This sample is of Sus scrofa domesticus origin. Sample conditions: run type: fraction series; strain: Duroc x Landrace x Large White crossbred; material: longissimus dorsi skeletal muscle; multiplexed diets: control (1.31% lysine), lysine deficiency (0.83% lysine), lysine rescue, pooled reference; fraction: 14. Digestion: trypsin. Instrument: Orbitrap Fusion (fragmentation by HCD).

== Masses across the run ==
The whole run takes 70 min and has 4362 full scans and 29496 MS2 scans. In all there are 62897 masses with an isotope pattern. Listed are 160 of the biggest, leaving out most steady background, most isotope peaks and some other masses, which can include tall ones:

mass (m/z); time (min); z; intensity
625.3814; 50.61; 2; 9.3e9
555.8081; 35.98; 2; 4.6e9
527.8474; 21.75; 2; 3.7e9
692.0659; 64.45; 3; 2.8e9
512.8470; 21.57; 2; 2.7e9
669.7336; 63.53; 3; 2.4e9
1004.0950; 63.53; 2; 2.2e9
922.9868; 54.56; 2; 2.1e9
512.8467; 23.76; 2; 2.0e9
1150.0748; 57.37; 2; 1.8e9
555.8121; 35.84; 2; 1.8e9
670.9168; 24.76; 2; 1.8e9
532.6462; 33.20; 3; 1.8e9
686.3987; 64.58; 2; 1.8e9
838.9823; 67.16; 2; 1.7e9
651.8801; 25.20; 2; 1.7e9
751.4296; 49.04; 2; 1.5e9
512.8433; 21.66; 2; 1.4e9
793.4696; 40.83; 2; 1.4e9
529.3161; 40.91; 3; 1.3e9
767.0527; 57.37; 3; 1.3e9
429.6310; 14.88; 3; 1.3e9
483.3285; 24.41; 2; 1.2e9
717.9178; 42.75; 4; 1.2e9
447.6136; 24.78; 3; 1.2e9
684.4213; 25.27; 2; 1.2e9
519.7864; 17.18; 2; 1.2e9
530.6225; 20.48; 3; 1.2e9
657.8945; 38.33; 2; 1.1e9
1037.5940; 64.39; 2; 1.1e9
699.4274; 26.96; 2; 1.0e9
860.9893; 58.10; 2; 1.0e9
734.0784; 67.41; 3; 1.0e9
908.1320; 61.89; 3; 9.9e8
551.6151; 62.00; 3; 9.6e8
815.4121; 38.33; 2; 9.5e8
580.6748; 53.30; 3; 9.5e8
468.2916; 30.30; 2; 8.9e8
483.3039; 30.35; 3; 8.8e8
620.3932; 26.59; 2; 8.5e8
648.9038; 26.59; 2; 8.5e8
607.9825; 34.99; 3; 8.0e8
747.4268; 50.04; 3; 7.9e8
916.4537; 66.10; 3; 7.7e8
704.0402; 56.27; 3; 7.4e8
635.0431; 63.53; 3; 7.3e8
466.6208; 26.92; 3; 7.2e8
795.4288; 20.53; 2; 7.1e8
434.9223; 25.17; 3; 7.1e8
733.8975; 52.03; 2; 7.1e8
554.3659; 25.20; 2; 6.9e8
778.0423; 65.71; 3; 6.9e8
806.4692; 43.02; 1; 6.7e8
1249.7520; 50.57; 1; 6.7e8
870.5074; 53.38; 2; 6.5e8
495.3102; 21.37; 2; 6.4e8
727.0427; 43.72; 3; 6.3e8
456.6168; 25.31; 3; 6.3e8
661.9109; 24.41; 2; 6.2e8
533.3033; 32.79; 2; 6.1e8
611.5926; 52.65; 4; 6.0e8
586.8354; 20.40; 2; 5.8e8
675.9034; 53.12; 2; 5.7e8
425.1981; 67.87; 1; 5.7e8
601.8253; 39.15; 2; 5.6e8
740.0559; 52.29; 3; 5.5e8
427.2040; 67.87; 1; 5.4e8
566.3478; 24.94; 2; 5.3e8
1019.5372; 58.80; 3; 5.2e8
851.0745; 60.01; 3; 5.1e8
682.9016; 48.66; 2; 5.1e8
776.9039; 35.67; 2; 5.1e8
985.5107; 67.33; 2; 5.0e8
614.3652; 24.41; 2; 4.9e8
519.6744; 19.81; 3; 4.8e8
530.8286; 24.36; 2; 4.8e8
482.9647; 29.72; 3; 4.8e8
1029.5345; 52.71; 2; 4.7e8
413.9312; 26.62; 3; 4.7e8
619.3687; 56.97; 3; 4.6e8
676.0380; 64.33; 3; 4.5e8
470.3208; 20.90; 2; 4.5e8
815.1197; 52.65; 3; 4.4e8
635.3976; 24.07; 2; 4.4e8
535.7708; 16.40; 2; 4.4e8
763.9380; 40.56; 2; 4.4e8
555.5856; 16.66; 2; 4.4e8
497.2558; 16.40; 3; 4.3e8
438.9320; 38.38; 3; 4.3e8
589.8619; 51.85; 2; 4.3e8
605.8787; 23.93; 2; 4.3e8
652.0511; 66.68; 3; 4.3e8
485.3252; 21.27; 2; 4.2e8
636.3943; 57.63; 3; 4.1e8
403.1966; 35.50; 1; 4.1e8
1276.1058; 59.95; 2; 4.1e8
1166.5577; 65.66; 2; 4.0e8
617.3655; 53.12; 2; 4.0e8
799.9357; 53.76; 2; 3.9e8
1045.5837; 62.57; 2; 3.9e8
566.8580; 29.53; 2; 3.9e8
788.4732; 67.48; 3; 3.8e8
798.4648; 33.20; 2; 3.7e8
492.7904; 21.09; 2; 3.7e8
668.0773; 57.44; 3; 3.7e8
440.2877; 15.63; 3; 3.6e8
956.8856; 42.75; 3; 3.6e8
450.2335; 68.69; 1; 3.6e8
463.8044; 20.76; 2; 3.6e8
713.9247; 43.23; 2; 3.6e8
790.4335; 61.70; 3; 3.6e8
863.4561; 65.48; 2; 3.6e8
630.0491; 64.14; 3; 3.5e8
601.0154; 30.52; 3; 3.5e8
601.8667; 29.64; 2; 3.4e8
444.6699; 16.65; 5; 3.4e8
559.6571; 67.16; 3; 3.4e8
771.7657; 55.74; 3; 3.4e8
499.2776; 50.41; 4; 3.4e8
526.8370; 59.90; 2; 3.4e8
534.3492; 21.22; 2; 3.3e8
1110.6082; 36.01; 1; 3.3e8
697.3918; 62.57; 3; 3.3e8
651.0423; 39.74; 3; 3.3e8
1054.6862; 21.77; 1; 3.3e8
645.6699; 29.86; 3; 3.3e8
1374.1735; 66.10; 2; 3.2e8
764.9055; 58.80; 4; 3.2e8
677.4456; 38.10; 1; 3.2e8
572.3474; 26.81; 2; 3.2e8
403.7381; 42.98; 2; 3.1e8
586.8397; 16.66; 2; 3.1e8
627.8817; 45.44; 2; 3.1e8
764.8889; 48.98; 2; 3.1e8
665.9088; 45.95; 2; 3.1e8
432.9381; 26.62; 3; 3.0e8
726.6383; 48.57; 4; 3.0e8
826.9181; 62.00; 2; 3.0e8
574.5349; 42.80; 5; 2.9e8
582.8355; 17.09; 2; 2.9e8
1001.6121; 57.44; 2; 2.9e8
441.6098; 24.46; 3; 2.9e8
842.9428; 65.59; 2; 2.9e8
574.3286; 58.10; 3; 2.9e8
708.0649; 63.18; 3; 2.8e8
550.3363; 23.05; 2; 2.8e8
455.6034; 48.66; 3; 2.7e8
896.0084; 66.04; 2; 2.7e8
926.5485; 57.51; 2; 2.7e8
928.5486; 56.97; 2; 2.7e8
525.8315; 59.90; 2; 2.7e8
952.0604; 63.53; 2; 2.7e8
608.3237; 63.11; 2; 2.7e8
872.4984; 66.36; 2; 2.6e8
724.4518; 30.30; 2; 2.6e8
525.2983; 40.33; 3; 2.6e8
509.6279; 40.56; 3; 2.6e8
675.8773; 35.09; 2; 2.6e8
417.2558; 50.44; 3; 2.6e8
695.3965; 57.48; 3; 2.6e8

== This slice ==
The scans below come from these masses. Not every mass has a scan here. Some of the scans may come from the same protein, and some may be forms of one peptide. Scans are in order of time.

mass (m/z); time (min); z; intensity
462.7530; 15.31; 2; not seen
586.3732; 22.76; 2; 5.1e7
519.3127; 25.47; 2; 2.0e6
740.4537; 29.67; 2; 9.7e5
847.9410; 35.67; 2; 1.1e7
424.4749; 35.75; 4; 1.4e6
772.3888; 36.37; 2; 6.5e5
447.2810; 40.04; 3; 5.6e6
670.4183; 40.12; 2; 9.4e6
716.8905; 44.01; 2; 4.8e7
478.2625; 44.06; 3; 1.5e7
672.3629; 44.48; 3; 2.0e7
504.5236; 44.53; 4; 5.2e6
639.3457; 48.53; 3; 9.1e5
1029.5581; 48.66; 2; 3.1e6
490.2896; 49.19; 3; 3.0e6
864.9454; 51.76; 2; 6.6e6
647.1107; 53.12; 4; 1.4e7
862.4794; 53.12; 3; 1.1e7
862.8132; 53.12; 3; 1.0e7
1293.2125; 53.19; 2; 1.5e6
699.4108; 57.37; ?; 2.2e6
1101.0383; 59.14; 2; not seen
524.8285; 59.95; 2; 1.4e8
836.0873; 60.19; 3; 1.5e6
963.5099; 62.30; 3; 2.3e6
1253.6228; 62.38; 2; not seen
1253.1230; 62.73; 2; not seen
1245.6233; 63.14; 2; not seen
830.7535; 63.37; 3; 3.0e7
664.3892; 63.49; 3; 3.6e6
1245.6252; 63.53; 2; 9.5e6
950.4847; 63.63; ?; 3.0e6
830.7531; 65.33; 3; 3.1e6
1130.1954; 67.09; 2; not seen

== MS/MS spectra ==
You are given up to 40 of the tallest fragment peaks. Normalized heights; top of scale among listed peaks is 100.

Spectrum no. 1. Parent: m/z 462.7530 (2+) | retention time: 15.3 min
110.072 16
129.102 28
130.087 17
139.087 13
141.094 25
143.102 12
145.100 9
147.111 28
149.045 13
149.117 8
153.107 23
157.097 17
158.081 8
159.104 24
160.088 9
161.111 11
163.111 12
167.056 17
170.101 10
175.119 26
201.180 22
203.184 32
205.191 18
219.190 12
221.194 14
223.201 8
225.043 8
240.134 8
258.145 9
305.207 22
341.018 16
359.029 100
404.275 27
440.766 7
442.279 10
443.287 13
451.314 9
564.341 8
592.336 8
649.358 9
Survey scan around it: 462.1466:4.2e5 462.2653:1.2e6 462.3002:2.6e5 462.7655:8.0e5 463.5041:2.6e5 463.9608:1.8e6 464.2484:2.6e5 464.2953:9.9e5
Peptide call: no peptide assigned

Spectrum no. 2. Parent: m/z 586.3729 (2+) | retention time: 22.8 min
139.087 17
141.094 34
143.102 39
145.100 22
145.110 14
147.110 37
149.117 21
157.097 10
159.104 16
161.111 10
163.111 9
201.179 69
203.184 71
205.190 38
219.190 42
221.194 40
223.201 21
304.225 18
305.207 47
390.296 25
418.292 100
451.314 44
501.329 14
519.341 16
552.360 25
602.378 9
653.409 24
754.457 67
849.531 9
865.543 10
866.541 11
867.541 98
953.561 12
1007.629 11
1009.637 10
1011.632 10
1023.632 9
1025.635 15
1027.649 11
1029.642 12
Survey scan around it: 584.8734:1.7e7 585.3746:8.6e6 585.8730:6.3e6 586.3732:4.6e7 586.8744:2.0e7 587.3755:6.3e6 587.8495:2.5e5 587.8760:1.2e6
Peptide call: unassigned

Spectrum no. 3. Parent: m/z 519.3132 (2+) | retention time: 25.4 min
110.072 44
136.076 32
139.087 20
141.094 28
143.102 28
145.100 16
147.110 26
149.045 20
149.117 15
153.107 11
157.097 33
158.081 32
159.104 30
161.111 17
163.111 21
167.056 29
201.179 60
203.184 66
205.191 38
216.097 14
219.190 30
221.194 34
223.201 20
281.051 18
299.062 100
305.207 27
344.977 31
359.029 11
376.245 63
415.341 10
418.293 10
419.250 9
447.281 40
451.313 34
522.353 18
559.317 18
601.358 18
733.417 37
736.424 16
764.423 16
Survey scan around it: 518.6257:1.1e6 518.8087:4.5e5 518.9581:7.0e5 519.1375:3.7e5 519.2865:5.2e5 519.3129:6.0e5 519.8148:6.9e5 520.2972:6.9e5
Peptide call: unknown

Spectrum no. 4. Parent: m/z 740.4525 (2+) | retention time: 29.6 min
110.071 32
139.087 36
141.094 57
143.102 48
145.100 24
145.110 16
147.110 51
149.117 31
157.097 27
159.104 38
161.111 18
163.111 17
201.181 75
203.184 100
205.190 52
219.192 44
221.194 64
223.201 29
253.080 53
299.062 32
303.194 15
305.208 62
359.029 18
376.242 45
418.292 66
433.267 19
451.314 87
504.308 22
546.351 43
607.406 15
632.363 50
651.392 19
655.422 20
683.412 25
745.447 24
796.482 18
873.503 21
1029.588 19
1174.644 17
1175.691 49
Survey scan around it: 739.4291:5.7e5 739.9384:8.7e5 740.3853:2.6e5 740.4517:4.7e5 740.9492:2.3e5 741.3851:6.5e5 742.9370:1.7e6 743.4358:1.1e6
Peptide call: [+304.2054]-AGAQIQGVK[+304.2054]
P(correct): 0.99
Could also be: none found
Protein: NAD(P) transhydrogenase, mitochondrial (NNT, A0A8D0XT88)
Annotated peaks:
* 451.314 = y1
* 632.363 = b4
* 376.242 = b1
* 745.447 = b5
* 504.308 = b3
* 873.503 = b6
* 1029.588 = b8
* 433.267 = b2
* 607.406 = y3

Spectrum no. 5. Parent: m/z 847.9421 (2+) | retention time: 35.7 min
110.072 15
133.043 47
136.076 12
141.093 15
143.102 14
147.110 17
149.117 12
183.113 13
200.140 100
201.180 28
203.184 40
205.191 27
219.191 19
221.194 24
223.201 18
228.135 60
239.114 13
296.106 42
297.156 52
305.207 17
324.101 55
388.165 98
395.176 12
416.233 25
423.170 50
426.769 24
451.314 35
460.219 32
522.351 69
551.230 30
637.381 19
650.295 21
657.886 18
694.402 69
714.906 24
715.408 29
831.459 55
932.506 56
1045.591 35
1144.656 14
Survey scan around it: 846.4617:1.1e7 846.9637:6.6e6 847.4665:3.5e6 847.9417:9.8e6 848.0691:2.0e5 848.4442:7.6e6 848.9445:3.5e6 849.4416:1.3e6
Peptide call: NIC[+57.0215]YVITHGDAK[+304.2054]
P(correct): 0.99
Could also be: none found
Protein: Myosin light chain phosphorylatable fast skeletal muscle protein (Mylpf, Q19AA7)
Annotated peaks:
* 200.140 = a2
* 388.165 = b3
* 694.402 = y4
* 522.351 = y2
* 228.135 = b2
* 932.506 = y6
* 324.101 = int(C[+57.0215]Y)
* 831.459 = y5
* 423.170 = int(C[+57.0215]YV)
* 133.043 = C(cam) immonium
* 296.106 = int(C[+57.0215]Y-28)
* 451.314 = y1
* 1045.591 = y7
* 551.230 = b4
* 650.295 = b5
* 637.381 = y3
* 110.072 = H immonium
* 1144.656 = y8
* 239.114 = int(TH)
* 136.076 = Y immonium

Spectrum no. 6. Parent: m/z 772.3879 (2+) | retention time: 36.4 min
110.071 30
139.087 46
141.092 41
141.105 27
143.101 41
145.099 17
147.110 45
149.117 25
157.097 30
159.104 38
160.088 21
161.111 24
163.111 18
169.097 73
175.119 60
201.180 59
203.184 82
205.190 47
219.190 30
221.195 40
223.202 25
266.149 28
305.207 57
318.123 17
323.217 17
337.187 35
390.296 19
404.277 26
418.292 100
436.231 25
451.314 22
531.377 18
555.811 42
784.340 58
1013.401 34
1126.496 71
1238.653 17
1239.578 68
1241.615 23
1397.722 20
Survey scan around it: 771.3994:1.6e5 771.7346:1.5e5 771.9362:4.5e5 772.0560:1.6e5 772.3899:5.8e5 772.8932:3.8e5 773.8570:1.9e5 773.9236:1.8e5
Peptide call: [+304.2054]-IINDNATYC[+57.0215]R
P(correct): 0.90
Could also be: none found
Protein: Nucleolar protein 56 (NOP56, A0A8D1UG99)
Annotated peaks:
* 418.292 = b1
* 1126.496 = y9
* 175.119 = y1
* 784.340 = y6
* 1013.401 = y8
* 390.296 = a1
* 531.377 = b2
* 318.123 = y2-17

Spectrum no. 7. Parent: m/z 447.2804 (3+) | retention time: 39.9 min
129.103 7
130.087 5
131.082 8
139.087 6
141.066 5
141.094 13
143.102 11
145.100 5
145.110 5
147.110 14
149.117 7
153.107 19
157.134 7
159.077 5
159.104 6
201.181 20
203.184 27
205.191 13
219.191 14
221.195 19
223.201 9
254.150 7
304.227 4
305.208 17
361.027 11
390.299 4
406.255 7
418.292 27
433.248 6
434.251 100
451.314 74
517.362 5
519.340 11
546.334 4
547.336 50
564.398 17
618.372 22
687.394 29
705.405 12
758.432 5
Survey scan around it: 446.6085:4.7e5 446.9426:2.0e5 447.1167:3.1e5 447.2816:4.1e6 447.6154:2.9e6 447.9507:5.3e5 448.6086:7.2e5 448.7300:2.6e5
Peptide call: [+304.2054]-ELASALK[+304.2054]
P(correct): 0.95
Could also be: none found
Protein: Annexin A2 (ANXA2, P19620)
Annotated peaks:
* 434.251 = b1
* 451.314 = y1
* 547.336 = b2
* 687.394 = b4-18
* 618.372 = b3
* 564.398 = y2
* 705.405 = b4
* 519.340 = a2
* 131.082 = int(AS-28)
* 406.255 = a1
* 159.077 = int(AS)
* 758.432 = b5-18
* 141.066 = int(AS-18)

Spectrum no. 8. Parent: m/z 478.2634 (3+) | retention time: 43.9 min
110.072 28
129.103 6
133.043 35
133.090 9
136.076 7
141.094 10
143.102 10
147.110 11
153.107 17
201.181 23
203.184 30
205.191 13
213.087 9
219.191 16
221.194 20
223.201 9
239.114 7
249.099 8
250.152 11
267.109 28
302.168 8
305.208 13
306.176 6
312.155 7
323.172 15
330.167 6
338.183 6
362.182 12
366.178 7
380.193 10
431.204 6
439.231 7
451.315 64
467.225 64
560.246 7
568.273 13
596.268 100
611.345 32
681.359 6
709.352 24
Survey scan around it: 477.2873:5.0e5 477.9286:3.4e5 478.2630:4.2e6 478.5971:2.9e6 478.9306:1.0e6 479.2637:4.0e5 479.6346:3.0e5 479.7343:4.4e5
Peptide call: [+42.0106]-STVHEILC[+57.0215]K[+304.2054]
P(correct): 0.99
Could also be: none found
Protein: Annexin A2 (ANXA2, P19620)
Annotated peaks:
* 596.268 = b5
* 467.225 = b4
* 451.315 = y1
* 133.043 = C(cam) immonium
* 611.345 = y2
* 267.109 = int(HE)
* 110.072 = H immonium
* 709.352 = b6
* 568.273 = a5
* 362.182 = int(HEI-18)
* 380.193 = int(HEI)
* 213.087 = b2-18
* 249.099 = int(HE-18)
* 302.168 = a3
* 312.155 = b3-18
* 366.178 = int(VHE)
* 439.231 = a4
* 239.114 = int(HE-28)
* 306.176 = y2^2
* 330.167 = b3
* 681.359 = a6
* 338.183 = int(TVH)

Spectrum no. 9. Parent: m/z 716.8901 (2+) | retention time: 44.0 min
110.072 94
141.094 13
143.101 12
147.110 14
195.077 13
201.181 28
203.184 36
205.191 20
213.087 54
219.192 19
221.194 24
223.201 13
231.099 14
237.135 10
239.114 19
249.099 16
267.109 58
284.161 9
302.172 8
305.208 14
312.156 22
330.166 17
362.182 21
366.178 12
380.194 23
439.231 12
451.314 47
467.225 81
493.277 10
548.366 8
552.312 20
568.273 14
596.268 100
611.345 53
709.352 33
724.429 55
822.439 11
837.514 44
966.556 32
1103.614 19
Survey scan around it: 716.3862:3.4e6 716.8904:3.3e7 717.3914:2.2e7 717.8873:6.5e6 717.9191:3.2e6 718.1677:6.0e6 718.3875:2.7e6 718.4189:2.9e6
Same neutral mass as scan 8, at another charge and at about the same time. The peaks in common include that scan's b3, b4, b5, b6, y1 and y2.
Peptide call: [+42.0106]-STVHEILC[+57.0215]K[+304.2054]
P(correct): 0.99
Could also be: none found
Protein: Annexin A2 (ANXA2, P19620)
Annotated peaks:
* 596.268 = b5
* 110.072 = H immonium
* 467.225 = b4
* 267.109 = int(HE)
* 724.429 = y3
* 213.087 = b2-18
* 611.345 = y2
* 451.314 = y1
* 837.514 = y4
* 709.352 = b6
* 966.556 = y5
* 380.194 = int(HEI)
* 312.156 = b3-18
* 362.182 = int(HEI-18)
* 552.312 = y6^2
* 1103.614 = y6
* 239.114 = int(HE-28)
* 330.166 = b3
* 249.099 = int(HE-18)
* 568.273 = a5
* 231.099 = b2
* 366.178 = int(VHE)
* 439.231 = a4
* 822.439 = b7
* 237.135 = int(VH)
* 493.277 = int(HEIL)
* 302.172 = a3

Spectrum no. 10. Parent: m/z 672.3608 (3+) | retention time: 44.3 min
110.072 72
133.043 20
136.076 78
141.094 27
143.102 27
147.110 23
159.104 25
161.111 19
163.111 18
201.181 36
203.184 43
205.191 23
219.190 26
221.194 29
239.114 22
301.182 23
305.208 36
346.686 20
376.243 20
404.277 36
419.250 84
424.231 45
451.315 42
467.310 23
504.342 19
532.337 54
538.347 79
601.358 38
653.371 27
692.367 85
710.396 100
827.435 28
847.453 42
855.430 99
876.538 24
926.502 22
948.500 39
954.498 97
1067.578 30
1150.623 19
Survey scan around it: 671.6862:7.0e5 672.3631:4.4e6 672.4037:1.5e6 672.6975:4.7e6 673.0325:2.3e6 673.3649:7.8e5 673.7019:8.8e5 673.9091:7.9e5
Peptide call: unassigned

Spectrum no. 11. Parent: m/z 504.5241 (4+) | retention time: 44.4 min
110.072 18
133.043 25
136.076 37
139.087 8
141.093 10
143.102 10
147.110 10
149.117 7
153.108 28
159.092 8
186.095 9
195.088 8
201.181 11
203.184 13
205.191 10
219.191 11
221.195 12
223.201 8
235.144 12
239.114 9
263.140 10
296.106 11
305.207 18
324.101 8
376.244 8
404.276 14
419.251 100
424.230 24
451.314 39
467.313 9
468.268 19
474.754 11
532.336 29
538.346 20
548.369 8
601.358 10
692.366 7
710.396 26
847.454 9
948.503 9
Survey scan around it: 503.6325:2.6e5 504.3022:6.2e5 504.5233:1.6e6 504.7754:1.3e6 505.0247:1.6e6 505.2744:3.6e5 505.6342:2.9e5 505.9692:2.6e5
Peptide call: not identified

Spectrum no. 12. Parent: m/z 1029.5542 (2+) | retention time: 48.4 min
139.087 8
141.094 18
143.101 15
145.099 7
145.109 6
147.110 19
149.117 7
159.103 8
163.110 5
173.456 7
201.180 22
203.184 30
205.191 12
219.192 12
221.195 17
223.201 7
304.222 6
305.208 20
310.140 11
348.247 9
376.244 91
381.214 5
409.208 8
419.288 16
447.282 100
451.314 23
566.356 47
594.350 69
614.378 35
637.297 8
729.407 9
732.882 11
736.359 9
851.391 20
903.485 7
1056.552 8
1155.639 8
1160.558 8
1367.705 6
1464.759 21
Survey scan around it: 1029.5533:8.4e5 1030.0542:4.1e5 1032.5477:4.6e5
Peptide call: [+304.2054]-AAFPPDVGGNVDYK[+304.2054]
P(correct): 0.99
Could also be: none found
Protein: Myosin light chain phosphorylatable fast skeletal muscle protein (Mylpf, Q19AA7)
Annotated peaks:
* 447.282 = b2
* 376.244 = b1
* 594.350 = b3
* 566.356 = a3
* 614.378 = y2
* 451.314 = y1
* 1464.759 = y11
* 305.208 = cleaved tag
* 419.288 = a2
* 732.882 = y11^2
* 310.140 = int(PPD)
* 729.407 = y3
* 348.247 = a1
* 1056.552 = y7
* 1155.639 = y8
* 409.208 = int(PPDV)
* 903.485 = b6
* 1367.705 = y10

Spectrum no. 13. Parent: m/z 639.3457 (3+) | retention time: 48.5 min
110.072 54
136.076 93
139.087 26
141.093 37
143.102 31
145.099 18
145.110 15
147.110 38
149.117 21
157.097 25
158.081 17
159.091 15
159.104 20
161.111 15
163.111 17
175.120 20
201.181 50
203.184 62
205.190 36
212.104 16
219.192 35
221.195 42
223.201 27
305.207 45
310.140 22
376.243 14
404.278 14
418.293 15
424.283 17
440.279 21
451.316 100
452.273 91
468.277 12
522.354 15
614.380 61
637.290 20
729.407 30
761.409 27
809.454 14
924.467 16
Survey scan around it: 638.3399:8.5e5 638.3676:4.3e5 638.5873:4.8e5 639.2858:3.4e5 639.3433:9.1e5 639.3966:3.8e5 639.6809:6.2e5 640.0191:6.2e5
Relative to scan 12, the neutral mass is about 142.08 Da lighter. Shared peaks include that scan's y1, y2 and y3. Moved by the same mass: that scan's b3 to 452.273 (b1 here), b6 to 761.409 (b4 here).
Peptide call: [+304.2054]-FPPDVGGNVDYK[+304.2054]
P(correct): 0.75
Could also be: none found
Protein: Myosin light chain phosphorylatable fast skeletal muscle protein (Mylpf, Q19AA7), if the peptide is right
Annotated peaks:
* 451.316 = y1
* 136.076 = Y immonium
* 452.273 = b1
* 614.380 = y2
* 729.407 = y3
* 761.409 = b4
* 310.140 = int(PPD)
* 424.283 = a1

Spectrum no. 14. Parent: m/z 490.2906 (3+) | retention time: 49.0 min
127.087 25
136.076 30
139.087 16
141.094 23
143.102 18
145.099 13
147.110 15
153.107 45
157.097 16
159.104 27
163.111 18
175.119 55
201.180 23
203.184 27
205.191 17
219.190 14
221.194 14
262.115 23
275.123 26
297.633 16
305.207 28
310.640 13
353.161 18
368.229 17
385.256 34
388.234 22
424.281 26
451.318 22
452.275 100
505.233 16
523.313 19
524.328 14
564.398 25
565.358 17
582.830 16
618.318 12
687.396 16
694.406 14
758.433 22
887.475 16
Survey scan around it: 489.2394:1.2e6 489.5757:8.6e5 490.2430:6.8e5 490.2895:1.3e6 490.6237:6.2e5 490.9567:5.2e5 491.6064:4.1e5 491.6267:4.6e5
Peptide call: [+304.2054]-FLEAYRPIR
P(correct): 0.98
Could also be: none found
Protein: Transitional endoplasmic reticulum ATPase (VCP, P03974)
Annotated peaks:
* 452.275 = b1
* 175.119 = y1
* 385.256 = y3
* 136.076 = Y immonium
* 424.281 = a1
* 388.234 = y6^2
* 758.433 = y6-17
* 565.358 = b2
* 368.229 = y3-17
* 687.396 = y5-17
* 582.830 = b7-17^2
* 887.475 = y7-17
* 524.328 = y4-17
* 694.406 = b3

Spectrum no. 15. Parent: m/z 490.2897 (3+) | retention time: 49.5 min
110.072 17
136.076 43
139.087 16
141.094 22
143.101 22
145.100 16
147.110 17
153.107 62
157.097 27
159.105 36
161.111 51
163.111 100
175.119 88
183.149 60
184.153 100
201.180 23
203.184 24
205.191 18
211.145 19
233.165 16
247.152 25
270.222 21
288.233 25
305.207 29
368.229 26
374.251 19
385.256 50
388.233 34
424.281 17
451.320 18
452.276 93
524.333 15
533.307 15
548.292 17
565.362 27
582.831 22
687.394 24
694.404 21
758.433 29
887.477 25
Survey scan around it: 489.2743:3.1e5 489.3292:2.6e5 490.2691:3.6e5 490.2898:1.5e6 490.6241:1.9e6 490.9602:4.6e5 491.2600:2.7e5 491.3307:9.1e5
The same precursor as scan 14 and at about the same time. Recurring here: scan 14's b1, b2, b3, y1, y3 and y6^2.
Peptide call: [+304.2054]-FLEAYRPIR
P(correct): 0.99
Could also be: none found
Protein: Transitional endoplasmic reticulum ATPase (VCP, P03974)
Annotated peaks:
* 452.276 = b1
* 175.119 = y1
* 385.256 = y3
* 136.076 = Y immonium
* 388.233 = y6^2
* 758.433 = y6-17
* 565.362 = b2
* 368.229 = y3-17
* 887.477 = y7-17
* 687.394 = y5-17
* 582.831 = b7-17^2
* 694.404 = b3
* 424.281 = a1
* 524.333 = y4-17

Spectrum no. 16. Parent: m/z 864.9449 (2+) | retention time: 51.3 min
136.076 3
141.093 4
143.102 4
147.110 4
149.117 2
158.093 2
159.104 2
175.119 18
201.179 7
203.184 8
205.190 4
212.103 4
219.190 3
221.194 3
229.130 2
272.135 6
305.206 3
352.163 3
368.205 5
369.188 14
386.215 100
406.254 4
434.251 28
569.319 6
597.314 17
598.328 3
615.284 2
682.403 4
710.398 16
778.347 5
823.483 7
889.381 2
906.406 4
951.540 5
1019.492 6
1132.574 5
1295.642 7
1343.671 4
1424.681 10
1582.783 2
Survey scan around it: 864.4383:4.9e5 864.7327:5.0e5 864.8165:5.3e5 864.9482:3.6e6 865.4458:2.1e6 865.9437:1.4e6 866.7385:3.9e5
Peptide call: [+304.2054]-EYLLQYNDPNR
P(correct): 0.99
Could also be: none found
Protein: NADH dehydrogenase [ubiquinone] 1 beta subcomplex subunit 4 (NDUFB4, A0A8D1I4J9)
Annotated peaks:
* 386.215 = y3
* 434.251 = b1
* 175.119 = y1
* 597.314 = b2
* 710.398 = b3
* 369.188 = y3-17
* 1295.642 = y10
* 823.483 = b4
* 1019.492 = y8
* 272.135 = y2-17
* 569.319 = a2
* 368.205 = y3-18
* 951.540 = b5
* 1132.574 = y9
* 778.347 = y6
* 212.103 = int(PN)
* 682.403 = a3
* 906.406 = y7
* 406.254 = a1
* 1343.671 = b8
* 136.076 = Y immonium
* 158.093 = y1-17
* 889.381 = y7-17
* 615.284 = y5

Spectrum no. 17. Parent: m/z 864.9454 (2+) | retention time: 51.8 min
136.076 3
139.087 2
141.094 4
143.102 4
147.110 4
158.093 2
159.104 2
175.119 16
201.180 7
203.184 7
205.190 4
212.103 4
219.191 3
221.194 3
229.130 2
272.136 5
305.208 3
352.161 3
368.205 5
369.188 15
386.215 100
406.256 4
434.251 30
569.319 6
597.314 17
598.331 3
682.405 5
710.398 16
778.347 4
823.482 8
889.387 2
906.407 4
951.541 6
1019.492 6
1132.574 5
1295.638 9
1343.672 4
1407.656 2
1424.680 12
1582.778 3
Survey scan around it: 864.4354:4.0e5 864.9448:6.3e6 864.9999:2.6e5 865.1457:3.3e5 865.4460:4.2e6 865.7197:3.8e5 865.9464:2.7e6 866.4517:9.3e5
The same precursor as scan 16 and at about the same time. Recurring here: scan 16's b8, y1, y3, y6, y7, y8, y9 and y10.
Peptide call: [+304.2054]-EYLLQYNDPNR
P(correct): 0.99
Could also be: none found
Protein: NADH dehydrogenase [ubiquinone] 1 beta subcomplex subunit 4 (NDUFB4, A0A8D1I4J9)
Annotated peaks:
* 386.215 = y3
* 434.251 = b1
* 597.314 = b2
* 175.119 = y1
* 710.398 = b3
* 369.188 = y3-17
* 1295.638 = y10
* 823.482 = b4
* 1019.492 = y8
* 569.319 = a2
* 951.541 = b5
* 1132.574 = y9
* 368.205 = y3-18
* 682.405 = a3
* 272.136 = y2-17
* 906.407 = y7
* 1343.672 = b8
* 778.347 = y6
* 406.256 = a1
* 212.103 = int(PN)
* 136.076 = Y immonium
* 889.387 = y7-17
* 158.093 = y1-17

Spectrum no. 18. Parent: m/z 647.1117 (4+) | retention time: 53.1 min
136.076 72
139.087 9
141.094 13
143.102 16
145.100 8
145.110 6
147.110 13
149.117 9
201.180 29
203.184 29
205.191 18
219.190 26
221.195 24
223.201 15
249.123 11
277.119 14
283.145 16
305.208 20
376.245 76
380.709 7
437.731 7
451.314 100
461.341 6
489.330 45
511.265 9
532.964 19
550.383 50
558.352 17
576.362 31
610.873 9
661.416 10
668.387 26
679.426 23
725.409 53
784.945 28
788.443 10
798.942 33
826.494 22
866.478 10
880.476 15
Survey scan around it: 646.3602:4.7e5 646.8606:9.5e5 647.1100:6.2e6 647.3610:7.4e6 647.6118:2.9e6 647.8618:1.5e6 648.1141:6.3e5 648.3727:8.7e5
Peptide call: [+304.2054]-AISPDK[+304.2054]DNFYFEVK[+304.2054]
P(correct): 0.99
Could also be: none found
Protein: NAD(P) transhydrogenase, mitochondrial (NNT, A0A8D0XT88)
Annotated peaks:
* 451.314 = y1
* 376.245 = b1
* 136.076 = Y immonium
* 725.409 = b8^2
* 550.383 = y2
* 489.330 = b2
* 798.942 = b9^2
* 576.362 = b3
* 668.387 = b7^2
* 679.426 = y3
* 826.494 = y4
* 558.352 = b3-18
* 880.476 = b10^2
* 277.119 = int(FE)
* 249.123 = int(FE-28)
* 788.443 = b5
* 661.416 = y3-18
* 610.873 = b6^2
* 461.341 = a2

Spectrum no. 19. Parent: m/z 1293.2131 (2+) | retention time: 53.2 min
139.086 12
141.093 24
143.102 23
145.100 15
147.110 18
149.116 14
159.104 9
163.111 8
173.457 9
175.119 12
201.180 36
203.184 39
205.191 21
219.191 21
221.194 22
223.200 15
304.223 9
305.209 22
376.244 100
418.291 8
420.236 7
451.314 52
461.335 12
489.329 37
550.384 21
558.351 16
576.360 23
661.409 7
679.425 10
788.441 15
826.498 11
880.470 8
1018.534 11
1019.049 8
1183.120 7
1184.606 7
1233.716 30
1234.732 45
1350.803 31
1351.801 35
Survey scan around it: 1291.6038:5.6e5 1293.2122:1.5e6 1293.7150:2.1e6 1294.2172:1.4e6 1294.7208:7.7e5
The same neutral mass as scan 18, at another charge and at about the same time. The peaks in common include that scan's b2, b3, b5, b10^2, y1, y2, y3 and y4.
Peptide call: [+304.2054]-AISPDK[+304.2054]DNFYFEVK[+304.2054]
P(correct): 0.99
Could also be: none found
Protein: NAD(P) transhydrogenase, mitochondrial (NNT, A0A8D0XT88)
Annotated peaks:
* 376.244 = b1
* 451.314 = y1
* 489.329 = b2
* 576.360 = b3
* 305.209 = cleaved tag
* 550.384 = y2
* 558.351 = b3-18
* 788.441 = b5
* 461.335 = a2
* 826.498 = y4
* 1018.534 = b12^2
* 679.425 = y3
* 880.470 = b10^2
* 661.409 = y3-18

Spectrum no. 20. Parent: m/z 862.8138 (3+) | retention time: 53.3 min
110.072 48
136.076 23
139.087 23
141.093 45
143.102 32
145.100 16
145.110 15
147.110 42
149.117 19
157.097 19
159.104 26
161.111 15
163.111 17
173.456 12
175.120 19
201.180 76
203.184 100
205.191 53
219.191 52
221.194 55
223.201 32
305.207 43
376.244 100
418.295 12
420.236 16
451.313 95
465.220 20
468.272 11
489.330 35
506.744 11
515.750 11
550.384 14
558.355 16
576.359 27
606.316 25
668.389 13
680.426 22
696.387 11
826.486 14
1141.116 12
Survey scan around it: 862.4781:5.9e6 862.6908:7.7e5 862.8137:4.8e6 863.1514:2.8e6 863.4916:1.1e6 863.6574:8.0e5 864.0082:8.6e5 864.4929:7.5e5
Peptide call: [+304.2054]-AISPDK[+304.2054]DNFYFEVK[+304.2054] picked at isotope +1
P(correct): 0.90
Could also be: [+304.2054]-AISPDK[+304.2054]DN[+0.9840]FYFEVK[+304.2054] 0.05
Protein: NAD(P) transhydrogenase, mitochondrial (NNT, A0A8D0XT88)
Annotated peaks (first sequence):
* 376.244 = b1
* 451.313 = y1
* 305.207 = cleaved tag
* 489.330 = b2
* 576.359 = b3
* 136.076 = Y immonium
* 558.355 = b3-18
* 550.384 = y2
* 826.486 = y4
* 668.389 = b7^2

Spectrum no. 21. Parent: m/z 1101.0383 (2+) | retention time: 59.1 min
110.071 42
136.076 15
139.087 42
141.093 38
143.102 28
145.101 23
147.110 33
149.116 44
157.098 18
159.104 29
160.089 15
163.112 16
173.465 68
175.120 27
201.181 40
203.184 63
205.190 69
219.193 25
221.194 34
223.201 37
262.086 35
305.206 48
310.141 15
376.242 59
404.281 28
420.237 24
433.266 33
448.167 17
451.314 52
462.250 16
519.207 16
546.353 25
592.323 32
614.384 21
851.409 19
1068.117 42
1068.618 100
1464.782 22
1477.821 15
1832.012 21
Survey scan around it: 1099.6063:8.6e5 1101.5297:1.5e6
Relative to scan 12, this peptide measures about 142.97 Da heavier. Recurring here: scan 12's y1, y2 and y11. Shifted by that mass: scan 12's b1 to 519.207 (b4 here).
Peptide call: NM[+15.9949]WAAFPPDVGGNVDYK[+304.2054]
P(correct): 0.50
Could also be: none found
Protein: Myosin light chain phosphorylatable fast skeletal muscle protein (Mylpf, Q19AA7), if the peptide is right
Annotated peaks:
* 451.314 = y1
* 262.086 = b2
* 1464.782 = y11
* 614.384 = y2
* 448.167 = b3
* 519.207 = b4
* 136.076 = Y immonium

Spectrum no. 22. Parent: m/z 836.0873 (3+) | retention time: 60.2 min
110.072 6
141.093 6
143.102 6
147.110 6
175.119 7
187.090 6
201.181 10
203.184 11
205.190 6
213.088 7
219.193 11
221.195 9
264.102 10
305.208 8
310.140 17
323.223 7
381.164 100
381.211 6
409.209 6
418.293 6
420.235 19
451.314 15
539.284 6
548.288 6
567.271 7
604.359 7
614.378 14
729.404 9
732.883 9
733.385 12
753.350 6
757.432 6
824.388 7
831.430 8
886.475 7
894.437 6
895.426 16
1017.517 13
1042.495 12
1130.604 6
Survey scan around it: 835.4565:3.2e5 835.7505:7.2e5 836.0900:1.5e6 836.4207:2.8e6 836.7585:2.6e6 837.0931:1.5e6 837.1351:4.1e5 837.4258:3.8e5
Against scan 12, this peptide measures about 448.15 Da heavier. Shared peaks include that scan's y1, y2, y3 and y11^2. Shifted by that mass: that scan's b1 to 824.388 (b4 here), b2 to 895.426 (b5 here), b3 to 1042.495 (b6 here).
Peptide call: [+304.2054]-N[+0.9840]M[+15.9949]WAAFPPDVGGNVDYK[+304.2054]
P(correct): 0.98
Could also be: none found
Protein: Myosin light chain phosphorylatable fast skeletal muscle protein (Mylpf, Q19AA7)
Annotated peaks:
* 420.235 = b1
* 310.140 = int(PPD)
* 895.426 = b5
* 451.314 = y1
* 614.378 = y2
* 1042.495 = b6
* 733.385 = y11^2 isotope
* 729.404 = y3
* 732.883 = y11^2
* 831.430 = b5-64
* 567.271 = b2
* 824.388 = b4
* 539.284 = a2
* 753.350 = b3
* 409.209 = int(PPDV)

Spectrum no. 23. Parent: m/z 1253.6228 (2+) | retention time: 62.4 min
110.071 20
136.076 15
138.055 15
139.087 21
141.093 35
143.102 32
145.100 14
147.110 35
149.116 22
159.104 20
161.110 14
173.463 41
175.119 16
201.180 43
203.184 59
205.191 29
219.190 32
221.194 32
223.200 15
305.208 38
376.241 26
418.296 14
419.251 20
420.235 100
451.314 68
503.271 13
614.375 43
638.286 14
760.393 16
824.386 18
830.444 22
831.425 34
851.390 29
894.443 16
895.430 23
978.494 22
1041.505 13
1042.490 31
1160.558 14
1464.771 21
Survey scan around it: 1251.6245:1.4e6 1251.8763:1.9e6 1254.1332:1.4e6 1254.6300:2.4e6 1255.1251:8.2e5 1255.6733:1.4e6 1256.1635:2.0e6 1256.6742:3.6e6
The same neutral mass as scan 22, at another charge, but 2 min later. The peaks in common include that scan's b1, b4, b5, b6, y1 and y2.
Peptide call: [+304.2054]-N[+0.9840]M[+15.9949]WAAFPPDVGGNVDYK[+304.2054]
P(correct): 0.60
Could also be: [+304.2054]-N[+0.9840]MW[+15.9949]AAFPPDVGGNVDYK[+304.2054] 0.15
Protein: Myosin light chain phosphorylatable fast skeletal muscle protein (Mylpf, Q19AA7), if the peptide is right
Annotated peaks (first sequence):
* 420.235 = b1
* 451.314 = y1
* 614.375 = y2
* 831.425 = b5-64
* 1042.490 = b6
* 895.430 = b5
* 978.494 = b6-64
* 1464.771 = y11
* 824.386 = b4
* 136.076 = Y immonium
* 503.271 = b2-64

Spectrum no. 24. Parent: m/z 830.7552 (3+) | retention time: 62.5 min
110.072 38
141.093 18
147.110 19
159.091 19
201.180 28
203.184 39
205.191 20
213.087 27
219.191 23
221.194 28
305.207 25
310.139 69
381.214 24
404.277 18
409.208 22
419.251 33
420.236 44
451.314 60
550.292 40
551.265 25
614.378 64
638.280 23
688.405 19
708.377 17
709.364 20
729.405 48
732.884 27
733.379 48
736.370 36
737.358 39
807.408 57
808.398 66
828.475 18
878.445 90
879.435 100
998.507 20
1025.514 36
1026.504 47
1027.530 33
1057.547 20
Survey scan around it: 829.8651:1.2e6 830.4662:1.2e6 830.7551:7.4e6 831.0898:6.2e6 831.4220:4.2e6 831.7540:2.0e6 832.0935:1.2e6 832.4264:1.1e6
Compared with scan 22, the neutral mass is about 16.00 Da lighter. Recurring here: that scan's y1, y2 and y3.
Peptide call: [+304.2054]-NMWAAFPPDVGGN[+0.9840]VDYK[+304.2054]
P(correct): 0.90
Could also be: none found
Protein: Myosin light chain phosphorylatable fast skeletal muscle protein (Mylpf, Q19AA7)
Annotated peaks:
* 878.445 = b5
* 310.139 = int(PPD)
* 614.378 = y2
* 451.314 = y1
* 807.408 = b4
* 729.405 = y3
* 733.379 = y11^2
* 550.292 = b2
* 1025.514 = b6
* 736.370 = b3
* 419.251 = b1
* 213.087 = int(PD)
* 409.208 = int(PPDV)
* 1057.547 = y7
* 159.091 = W immonium
* 828.475 = y4
* 708.377 = a3

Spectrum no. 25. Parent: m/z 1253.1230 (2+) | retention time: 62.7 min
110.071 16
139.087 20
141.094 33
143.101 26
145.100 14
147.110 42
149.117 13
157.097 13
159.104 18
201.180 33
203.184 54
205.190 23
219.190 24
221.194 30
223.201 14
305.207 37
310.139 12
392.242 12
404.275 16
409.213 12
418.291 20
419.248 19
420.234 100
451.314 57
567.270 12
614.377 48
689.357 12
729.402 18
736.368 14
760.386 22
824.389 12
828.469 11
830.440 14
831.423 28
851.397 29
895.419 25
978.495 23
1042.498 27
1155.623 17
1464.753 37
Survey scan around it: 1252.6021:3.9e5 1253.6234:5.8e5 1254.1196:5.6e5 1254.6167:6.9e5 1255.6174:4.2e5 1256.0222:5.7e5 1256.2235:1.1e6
Relative to scan 22, this peptide measures about 1.01 Da lighter. The peaks in common include scan 22's y1, y2 and y3.
Peptide call: [+304.2054]-NM[+15.9949]WAAFPPDVGGNVDYK[+304.2054]
P(correct): 0.90
Could also be: none found
Protein: Myosin light chain phosphorylatable fast skeletal muscle protein (Mylpf, Q19AA7)
Annotated peaks:
* 451.314 = y1
* 614.377 = y2
* 1464.753 = y11
* 305.207 = cleaved tag
* 419.248 = b1
* 729.402 = y3
* 1155.623 = y8
* 830.440 = b5-64
* 310.139 = int(PPD)
* 828.469 = y4

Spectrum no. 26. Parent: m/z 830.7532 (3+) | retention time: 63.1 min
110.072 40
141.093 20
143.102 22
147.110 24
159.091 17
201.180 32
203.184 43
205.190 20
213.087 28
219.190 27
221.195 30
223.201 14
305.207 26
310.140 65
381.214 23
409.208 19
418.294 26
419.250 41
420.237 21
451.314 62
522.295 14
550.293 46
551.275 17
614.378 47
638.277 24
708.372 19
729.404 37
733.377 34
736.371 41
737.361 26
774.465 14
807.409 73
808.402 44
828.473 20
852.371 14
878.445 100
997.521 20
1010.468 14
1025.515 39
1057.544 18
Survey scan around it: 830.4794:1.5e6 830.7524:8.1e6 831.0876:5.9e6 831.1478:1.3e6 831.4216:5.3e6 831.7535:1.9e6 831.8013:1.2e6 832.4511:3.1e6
Same precursor as scan 24. Shared peaks include scan 24's b5, b6, y1, y2, y3, y4, y7 and y11^2.
Peptide call: [+304.2054]-NMWAAFPPDVGGN[+0.9840]VDYK[+304.2054]
P(correct): 0.95
Could also be: none found
Protein: Myosin light chain phosphorylatable fast skeletal muscle protein (Mylpf, Q19AA7)
Annotated peaks:
* 878.445 = b5
* 807.409 = b4
* 310.140 = int(PPD)
* 451.314 = y1
* 614.378 = y2
* 550.293 = b2
* 736.371 = b3
* 419.250 = b1
* 1025.515 = b6
* 729.404 = y3
* 733.377 = y11^2
* 213.087 = int(PD)
* 997.521 = a6
* 828.473 = y4
* 409.208 = int(PPDV)
* 708.372 = a3
* 1057.544 = y7
* 159.091 = W immonium
* 522.295 = a2

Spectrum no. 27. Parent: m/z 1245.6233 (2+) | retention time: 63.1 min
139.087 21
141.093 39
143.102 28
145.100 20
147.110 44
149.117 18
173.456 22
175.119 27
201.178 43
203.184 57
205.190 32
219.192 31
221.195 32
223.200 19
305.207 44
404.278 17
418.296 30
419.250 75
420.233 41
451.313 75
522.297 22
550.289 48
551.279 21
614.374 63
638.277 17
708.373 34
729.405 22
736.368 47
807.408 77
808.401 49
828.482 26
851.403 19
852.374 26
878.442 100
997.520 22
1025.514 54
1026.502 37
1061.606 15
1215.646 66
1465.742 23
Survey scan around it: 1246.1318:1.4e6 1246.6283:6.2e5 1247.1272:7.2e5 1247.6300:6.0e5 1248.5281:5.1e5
The same neutral mass as scan 26, in a different charge state and at about the same time. The peaks in common include that scan's b3, b4, b5, b6, y1, y2, y3 and y4.
Peptide call: [+304.2054]-NMWAAFPPDVGGN[+0.9840]VDYK[+304.2054]
P(correct): 0.85
Could also be: none found
Protein: Myosin light chain phosphorylatable fast skeletal muscle protein (Mylpf, Q19AA7)
Annotated peaks:
* 878.442 = b5
* 807.408 = b4
* 419.250 = b1
* 451.313 = y1
* 614.374 = y2
* 1025.514 = b6
* 550.289 = b2
* 736.368 = b3
* 305.207 = cleaved tag
* 708.373 = a3
* 828.482 = y4
* 1465.742 = y11
* 997.520 = a6
* 522.297 = a2
* 729.405 = y3

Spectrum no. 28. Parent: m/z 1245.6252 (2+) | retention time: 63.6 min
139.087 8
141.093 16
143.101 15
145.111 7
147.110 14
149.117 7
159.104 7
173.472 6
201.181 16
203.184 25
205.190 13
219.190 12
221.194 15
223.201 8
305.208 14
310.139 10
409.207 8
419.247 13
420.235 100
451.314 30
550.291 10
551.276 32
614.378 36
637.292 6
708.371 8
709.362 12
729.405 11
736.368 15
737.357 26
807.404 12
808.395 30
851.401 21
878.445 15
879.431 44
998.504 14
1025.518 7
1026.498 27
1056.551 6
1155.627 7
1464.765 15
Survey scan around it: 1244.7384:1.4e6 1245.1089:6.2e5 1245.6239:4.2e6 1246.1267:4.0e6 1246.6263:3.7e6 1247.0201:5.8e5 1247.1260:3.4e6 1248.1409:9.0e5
Same neutral mass as scan 26, in a different charge state. A modification may sit on another residue here, which would move the fragments between the two sites. Shared peaks include that scan's y1, y2 and y3.
Peptide call: [+304.2054]-N[+0.9840]MWAAFPPDVGGNVDYK[+304.2054]
P(correct): 0.98
Could also be: none found
Protein: Myosin light chain phosphorylatable fast skeletal muscle protein (Mylpf, Q19AA7)
Annotated peaks:
* 420.235 = b1
* 879.431 = b5
* 614.378 = y2
* 551.276 = b2
* 808.395 = b4
* 451.314 = y1
* 1026.498 = b6
* 737.357 = b3
* 1464.765 = y11
* 998.504 = a6
* 709.362 = a3
* 729.405 = y3
* 310.139 = int(PPD)
* 409.207 = int(PPDV)
* 1155.627 = y8
* 1056.551 = y7

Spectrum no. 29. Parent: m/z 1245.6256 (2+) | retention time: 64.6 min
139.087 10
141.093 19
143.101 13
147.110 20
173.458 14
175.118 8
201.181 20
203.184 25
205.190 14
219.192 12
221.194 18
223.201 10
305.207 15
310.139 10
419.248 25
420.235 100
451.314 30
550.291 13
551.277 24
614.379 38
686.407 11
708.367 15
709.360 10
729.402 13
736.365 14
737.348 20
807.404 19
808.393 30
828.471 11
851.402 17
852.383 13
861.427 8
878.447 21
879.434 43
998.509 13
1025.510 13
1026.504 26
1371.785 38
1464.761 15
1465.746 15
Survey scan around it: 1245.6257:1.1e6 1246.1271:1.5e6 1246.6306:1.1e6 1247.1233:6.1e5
The same precursor as scan 28. Shared peaks include scan 28's b3, b4, b5, b6, y1, y2, y3 and y11.
Peptide call: [+304.2054]-N[+0.9840]MWAAFPPDVGGNVDYK[+304.2054]
P(correct): 0.80
Could also be: [+304.2054]-NMWAAFPPDVGGN[+0.9840]VDYK[+304.2054] 0.10
Protein: Myosin light chain phosphorylatable fast skeletal muscle protein (Mylpf, Q19AA7)
Annotated peaks (first sequence):
* 420.235 = b1
* 879.434 = b5
* 614.379 = y2
* 808.393 = b4
* 451.314 = y1
* 1026.504 = b6
* 551.277 = b2
* 737.348 = b3
* 1464.761 = y11
* 729.402 = y3
* 828.471 = y4
* 310.139 = int(PPD)
* 709.360 = a3
* 861.427 = b5-18

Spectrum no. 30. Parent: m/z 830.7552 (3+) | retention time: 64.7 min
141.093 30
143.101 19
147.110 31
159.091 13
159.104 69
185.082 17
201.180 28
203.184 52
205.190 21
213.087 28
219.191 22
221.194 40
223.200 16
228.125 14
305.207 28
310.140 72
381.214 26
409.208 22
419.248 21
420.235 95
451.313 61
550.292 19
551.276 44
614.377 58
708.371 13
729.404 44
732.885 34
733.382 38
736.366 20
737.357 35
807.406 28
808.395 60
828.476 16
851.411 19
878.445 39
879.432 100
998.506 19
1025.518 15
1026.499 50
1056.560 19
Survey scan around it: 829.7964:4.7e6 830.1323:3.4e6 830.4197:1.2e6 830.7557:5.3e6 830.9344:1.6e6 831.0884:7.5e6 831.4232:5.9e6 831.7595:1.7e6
Same precursor as scan 24, but 2 min later. A modification may sit on another residue here, which would move the fragments between the two sites. Shared peaks include scan 24's y1, y2, y3 and y4.
Peptide call: [+304.2054]-N[+0.9840]MWAAFPPDVGGNVDYK[+304.2054]
P(correct): 0.98
Could also be: none found
Protein: Myosin light chain phosphorylatable fast skeletal muscle protein (Mylpf, Q19AA7)
Annotated peaks:
* 879.432 = b5
* 420.235 = b1
* 310.140 = int(PPD)
* 451.313 = y1
* 808.395 = b4
* 614.377 = y2
* 1026.499 = b6
* 729.404 = y3
* 551.276 = b2
* 733.382 = y11^2 isotope
* 737.357 = b3
* 732.885 = y11^2
* 213.087 = int(PD)
* 409.208 = int(PPDV)
* 1056.560 = y7
* 998.506 = a6
* 828.476 = y4
* 159.091 = W immonium

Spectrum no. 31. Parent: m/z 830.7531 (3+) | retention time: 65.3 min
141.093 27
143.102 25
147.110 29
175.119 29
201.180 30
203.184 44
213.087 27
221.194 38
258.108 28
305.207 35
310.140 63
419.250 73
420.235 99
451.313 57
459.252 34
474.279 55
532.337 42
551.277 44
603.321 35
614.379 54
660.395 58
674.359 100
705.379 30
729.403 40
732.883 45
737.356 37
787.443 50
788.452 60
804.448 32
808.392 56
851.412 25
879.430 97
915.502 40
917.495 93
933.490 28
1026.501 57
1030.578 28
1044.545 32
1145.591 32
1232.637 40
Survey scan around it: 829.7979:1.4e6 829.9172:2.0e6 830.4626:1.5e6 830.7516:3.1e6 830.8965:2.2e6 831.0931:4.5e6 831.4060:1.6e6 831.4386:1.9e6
Same precursor as scan 26, but 2 min later. A modification may sit on another residue here, which would move the fragments between the two sites. The peaks in common include scan 26's y1, y2 and y3.
Peptide call: [+304.2054]-N[+0.9840]MWAAFPPDVGGNVDYK[+304.2054]
P(correct): 0.98
Could also be: none found
Protein: Myosin light chain phosphorylatable fast skeletal muscle protein (Mylpf, Q19AA7)
Annotated peaks:
* 420.235 = b1
* 879.430 = b5
* 310.140 = int(PPD)
* 451.313 = y1
* 1026.501 = b6
* 808.392 = b4
* 614.379 = y2
* 732.883 = y11^2
* 551.277 = b2
* 729.403 = y3
* 737.356 = b3

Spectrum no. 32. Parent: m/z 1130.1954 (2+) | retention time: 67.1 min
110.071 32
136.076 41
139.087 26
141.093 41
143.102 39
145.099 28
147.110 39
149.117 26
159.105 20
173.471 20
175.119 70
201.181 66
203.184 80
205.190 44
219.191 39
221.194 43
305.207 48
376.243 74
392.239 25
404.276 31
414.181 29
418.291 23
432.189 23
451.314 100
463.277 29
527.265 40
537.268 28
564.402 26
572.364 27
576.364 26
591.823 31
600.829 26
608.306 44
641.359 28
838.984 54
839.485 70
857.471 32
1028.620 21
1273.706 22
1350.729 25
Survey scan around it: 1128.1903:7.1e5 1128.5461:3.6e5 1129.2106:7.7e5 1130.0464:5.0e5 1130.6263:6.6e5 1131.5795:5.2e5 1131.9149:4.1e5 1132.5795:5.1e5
Peptide call: [+304.2054]-SALSGHLETVILGLLK[+304.2054]
P(correct): 0.90
Could also be: none found
Protein: Annexin A2 (ANXA2, P19620)
Annotated peaks:
* 451.314 = y1
* 839.485 = b14-18^2
* 857.471 = b6
* 110.071 = H immonium
* 591.823 = b9-18^2
* 463.277 = b2
* 641.359 = b10-18^2
* 576.364 = b3
* 600.829 = b9^2
* 564.402 = y2
* 392.239 = b1

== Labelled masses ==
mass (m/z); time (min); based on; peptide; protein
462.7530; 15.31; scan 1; unknown; -
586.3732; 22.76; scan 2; unknown; -
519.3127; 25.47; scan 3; unknown; -
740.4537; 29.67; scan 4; [+304.2054]-AGAQIQGVK[+304.2054]; NNT
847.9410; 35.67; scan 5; NIC[+57.0215]YVITHGDAK[+304.2054]; Mylpf
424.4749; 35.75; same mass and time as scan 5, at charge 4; NIC[+57.0215]YVITHGDAK[+304.2054]; Mylpf
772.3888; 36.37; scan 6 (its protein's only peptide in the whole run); [+304.2054]-IINDNATYC[+57.0215]R; NOP56 (rests on one peptide)
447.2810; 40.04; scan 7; [+304.2054]-ELASALK[+304.2054]; ANXA2
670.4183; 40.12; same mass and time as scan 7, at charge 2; [+304.2054]-ELASALK[+304.2054]; ANXA2
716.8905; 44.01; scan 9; [+42.0106]-STVHEILC[+57.0215]K[+304.2054]; ANXA2
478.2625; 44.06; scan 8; [+42.0106]-STVHEILC[+57.0215]K[+304.2054]; ANXA2
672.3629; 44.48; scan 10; unknown; -
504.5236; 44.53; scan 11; unknown; -
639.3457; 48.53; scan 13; [+304.2054]-FPPDVGGNVDYK[+304.2054] (uncertain); Mylpf, if the peptide is right
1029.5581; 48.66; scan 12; [+304.2054]-AAFPPDVGGNVDYK[+304.2054]; Mylpf
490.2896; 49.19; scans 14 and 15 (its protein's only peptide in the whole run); [+304.2054]-FLEAYRPIR; VCP (rests on one peptide)
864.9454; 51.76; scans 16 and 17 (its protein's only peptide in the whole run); [+304.2054]-EYLLQYNDPNR; NDUFB4 (rests on one peptide)
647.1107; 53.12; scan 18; [+304.2054]-AISPDK[+304.2054]DNFYFEVK[+304.2054]; NNT
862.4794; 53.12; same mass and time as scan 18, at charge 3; [+304.2054]-AISPDK[+304.2054]DNFYFEVK[+304.2054]; NNT
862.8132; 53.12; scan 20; [+304.2054]-AISPDK[+304.2054]DNFYFEVK[+304.2054] picked at isotope +1; NNT
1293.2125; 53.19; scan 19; [+304.2054]-AISPDK[+304.2054]DNFYFEVK[+304.2054]; NNT
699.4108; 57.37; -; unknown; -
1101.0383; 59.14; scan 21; NM[+15.9949]WAAFPPDVGGNVDYK[+304.2054] (uncertain); Mylpf, if the peptide is right
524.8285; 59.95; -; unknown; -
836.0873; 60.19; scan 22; [+304.2054]-N[+0.9840]M[+15.9949]WAAFPPDVGGNVDYK[+304.2054]; Mylpf
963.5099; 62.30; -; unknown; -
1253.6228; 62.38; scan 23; [+304.2054]-N[+0.9840]M[+15.9949]WAAFPPDVGGNVDYK[+304.2054] (uncertain); Mylpf, if the peptide is right
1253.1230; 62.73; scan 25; [+304.2054]-NM[+15.9949]WAAFPPDVGGNVDYK[+304.2054]; Mylpf
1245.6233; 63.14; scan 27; [+304.2054]-NMWAAFPPDVGGN[+0.9840]VDYK[+304.2054]; Mylpf
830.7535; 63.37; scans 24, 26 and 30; [+304.2054]-N[+0.9840]MWAAFPPDVGGNVDYK[+304.2054]; Mylpf
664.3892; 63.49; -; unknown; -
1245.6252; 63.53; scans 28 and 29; [+304.2054]-N[+0.9840]MWAAFPPDVGGNVDYK[+304.2054]; Mylpf
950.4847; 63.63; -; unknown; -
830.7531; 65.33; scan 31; [+304.2054]-N[+0.9840]MWAAFPPDVGGNVDYK[+304.2054]; Mylpf
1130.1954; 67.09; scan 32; [+304.2054]-SALSGHLETVILGLLK[+304.2054]; ANXA2

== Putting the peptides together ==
- Scans 4, 18, 19 and 20: 2 peptides of NAD(P) transhydrogenase, mitochondrial (NNT, A0A8D0XT88). These scans cover residues 136-144 and 425-438 of its 1113 residues.
- Scans 5, 12, 22, 24, 25, 26, 27, 28, 29, 30 and 31: 3 peptides of Myosin light chain phosphorylatable fast skeletal muscle protein (Mylpf, Q19AA7). These scans cover residues 138-166 of its 169 residues. Scans 13, 21 and 23 may belong here too.
- Scans 7, 8, 9 and 32: 3 peptides of Annexin A2 (ANXA2, P19620). These scans cover residues 2-10 and 82-104 of its 339 residues.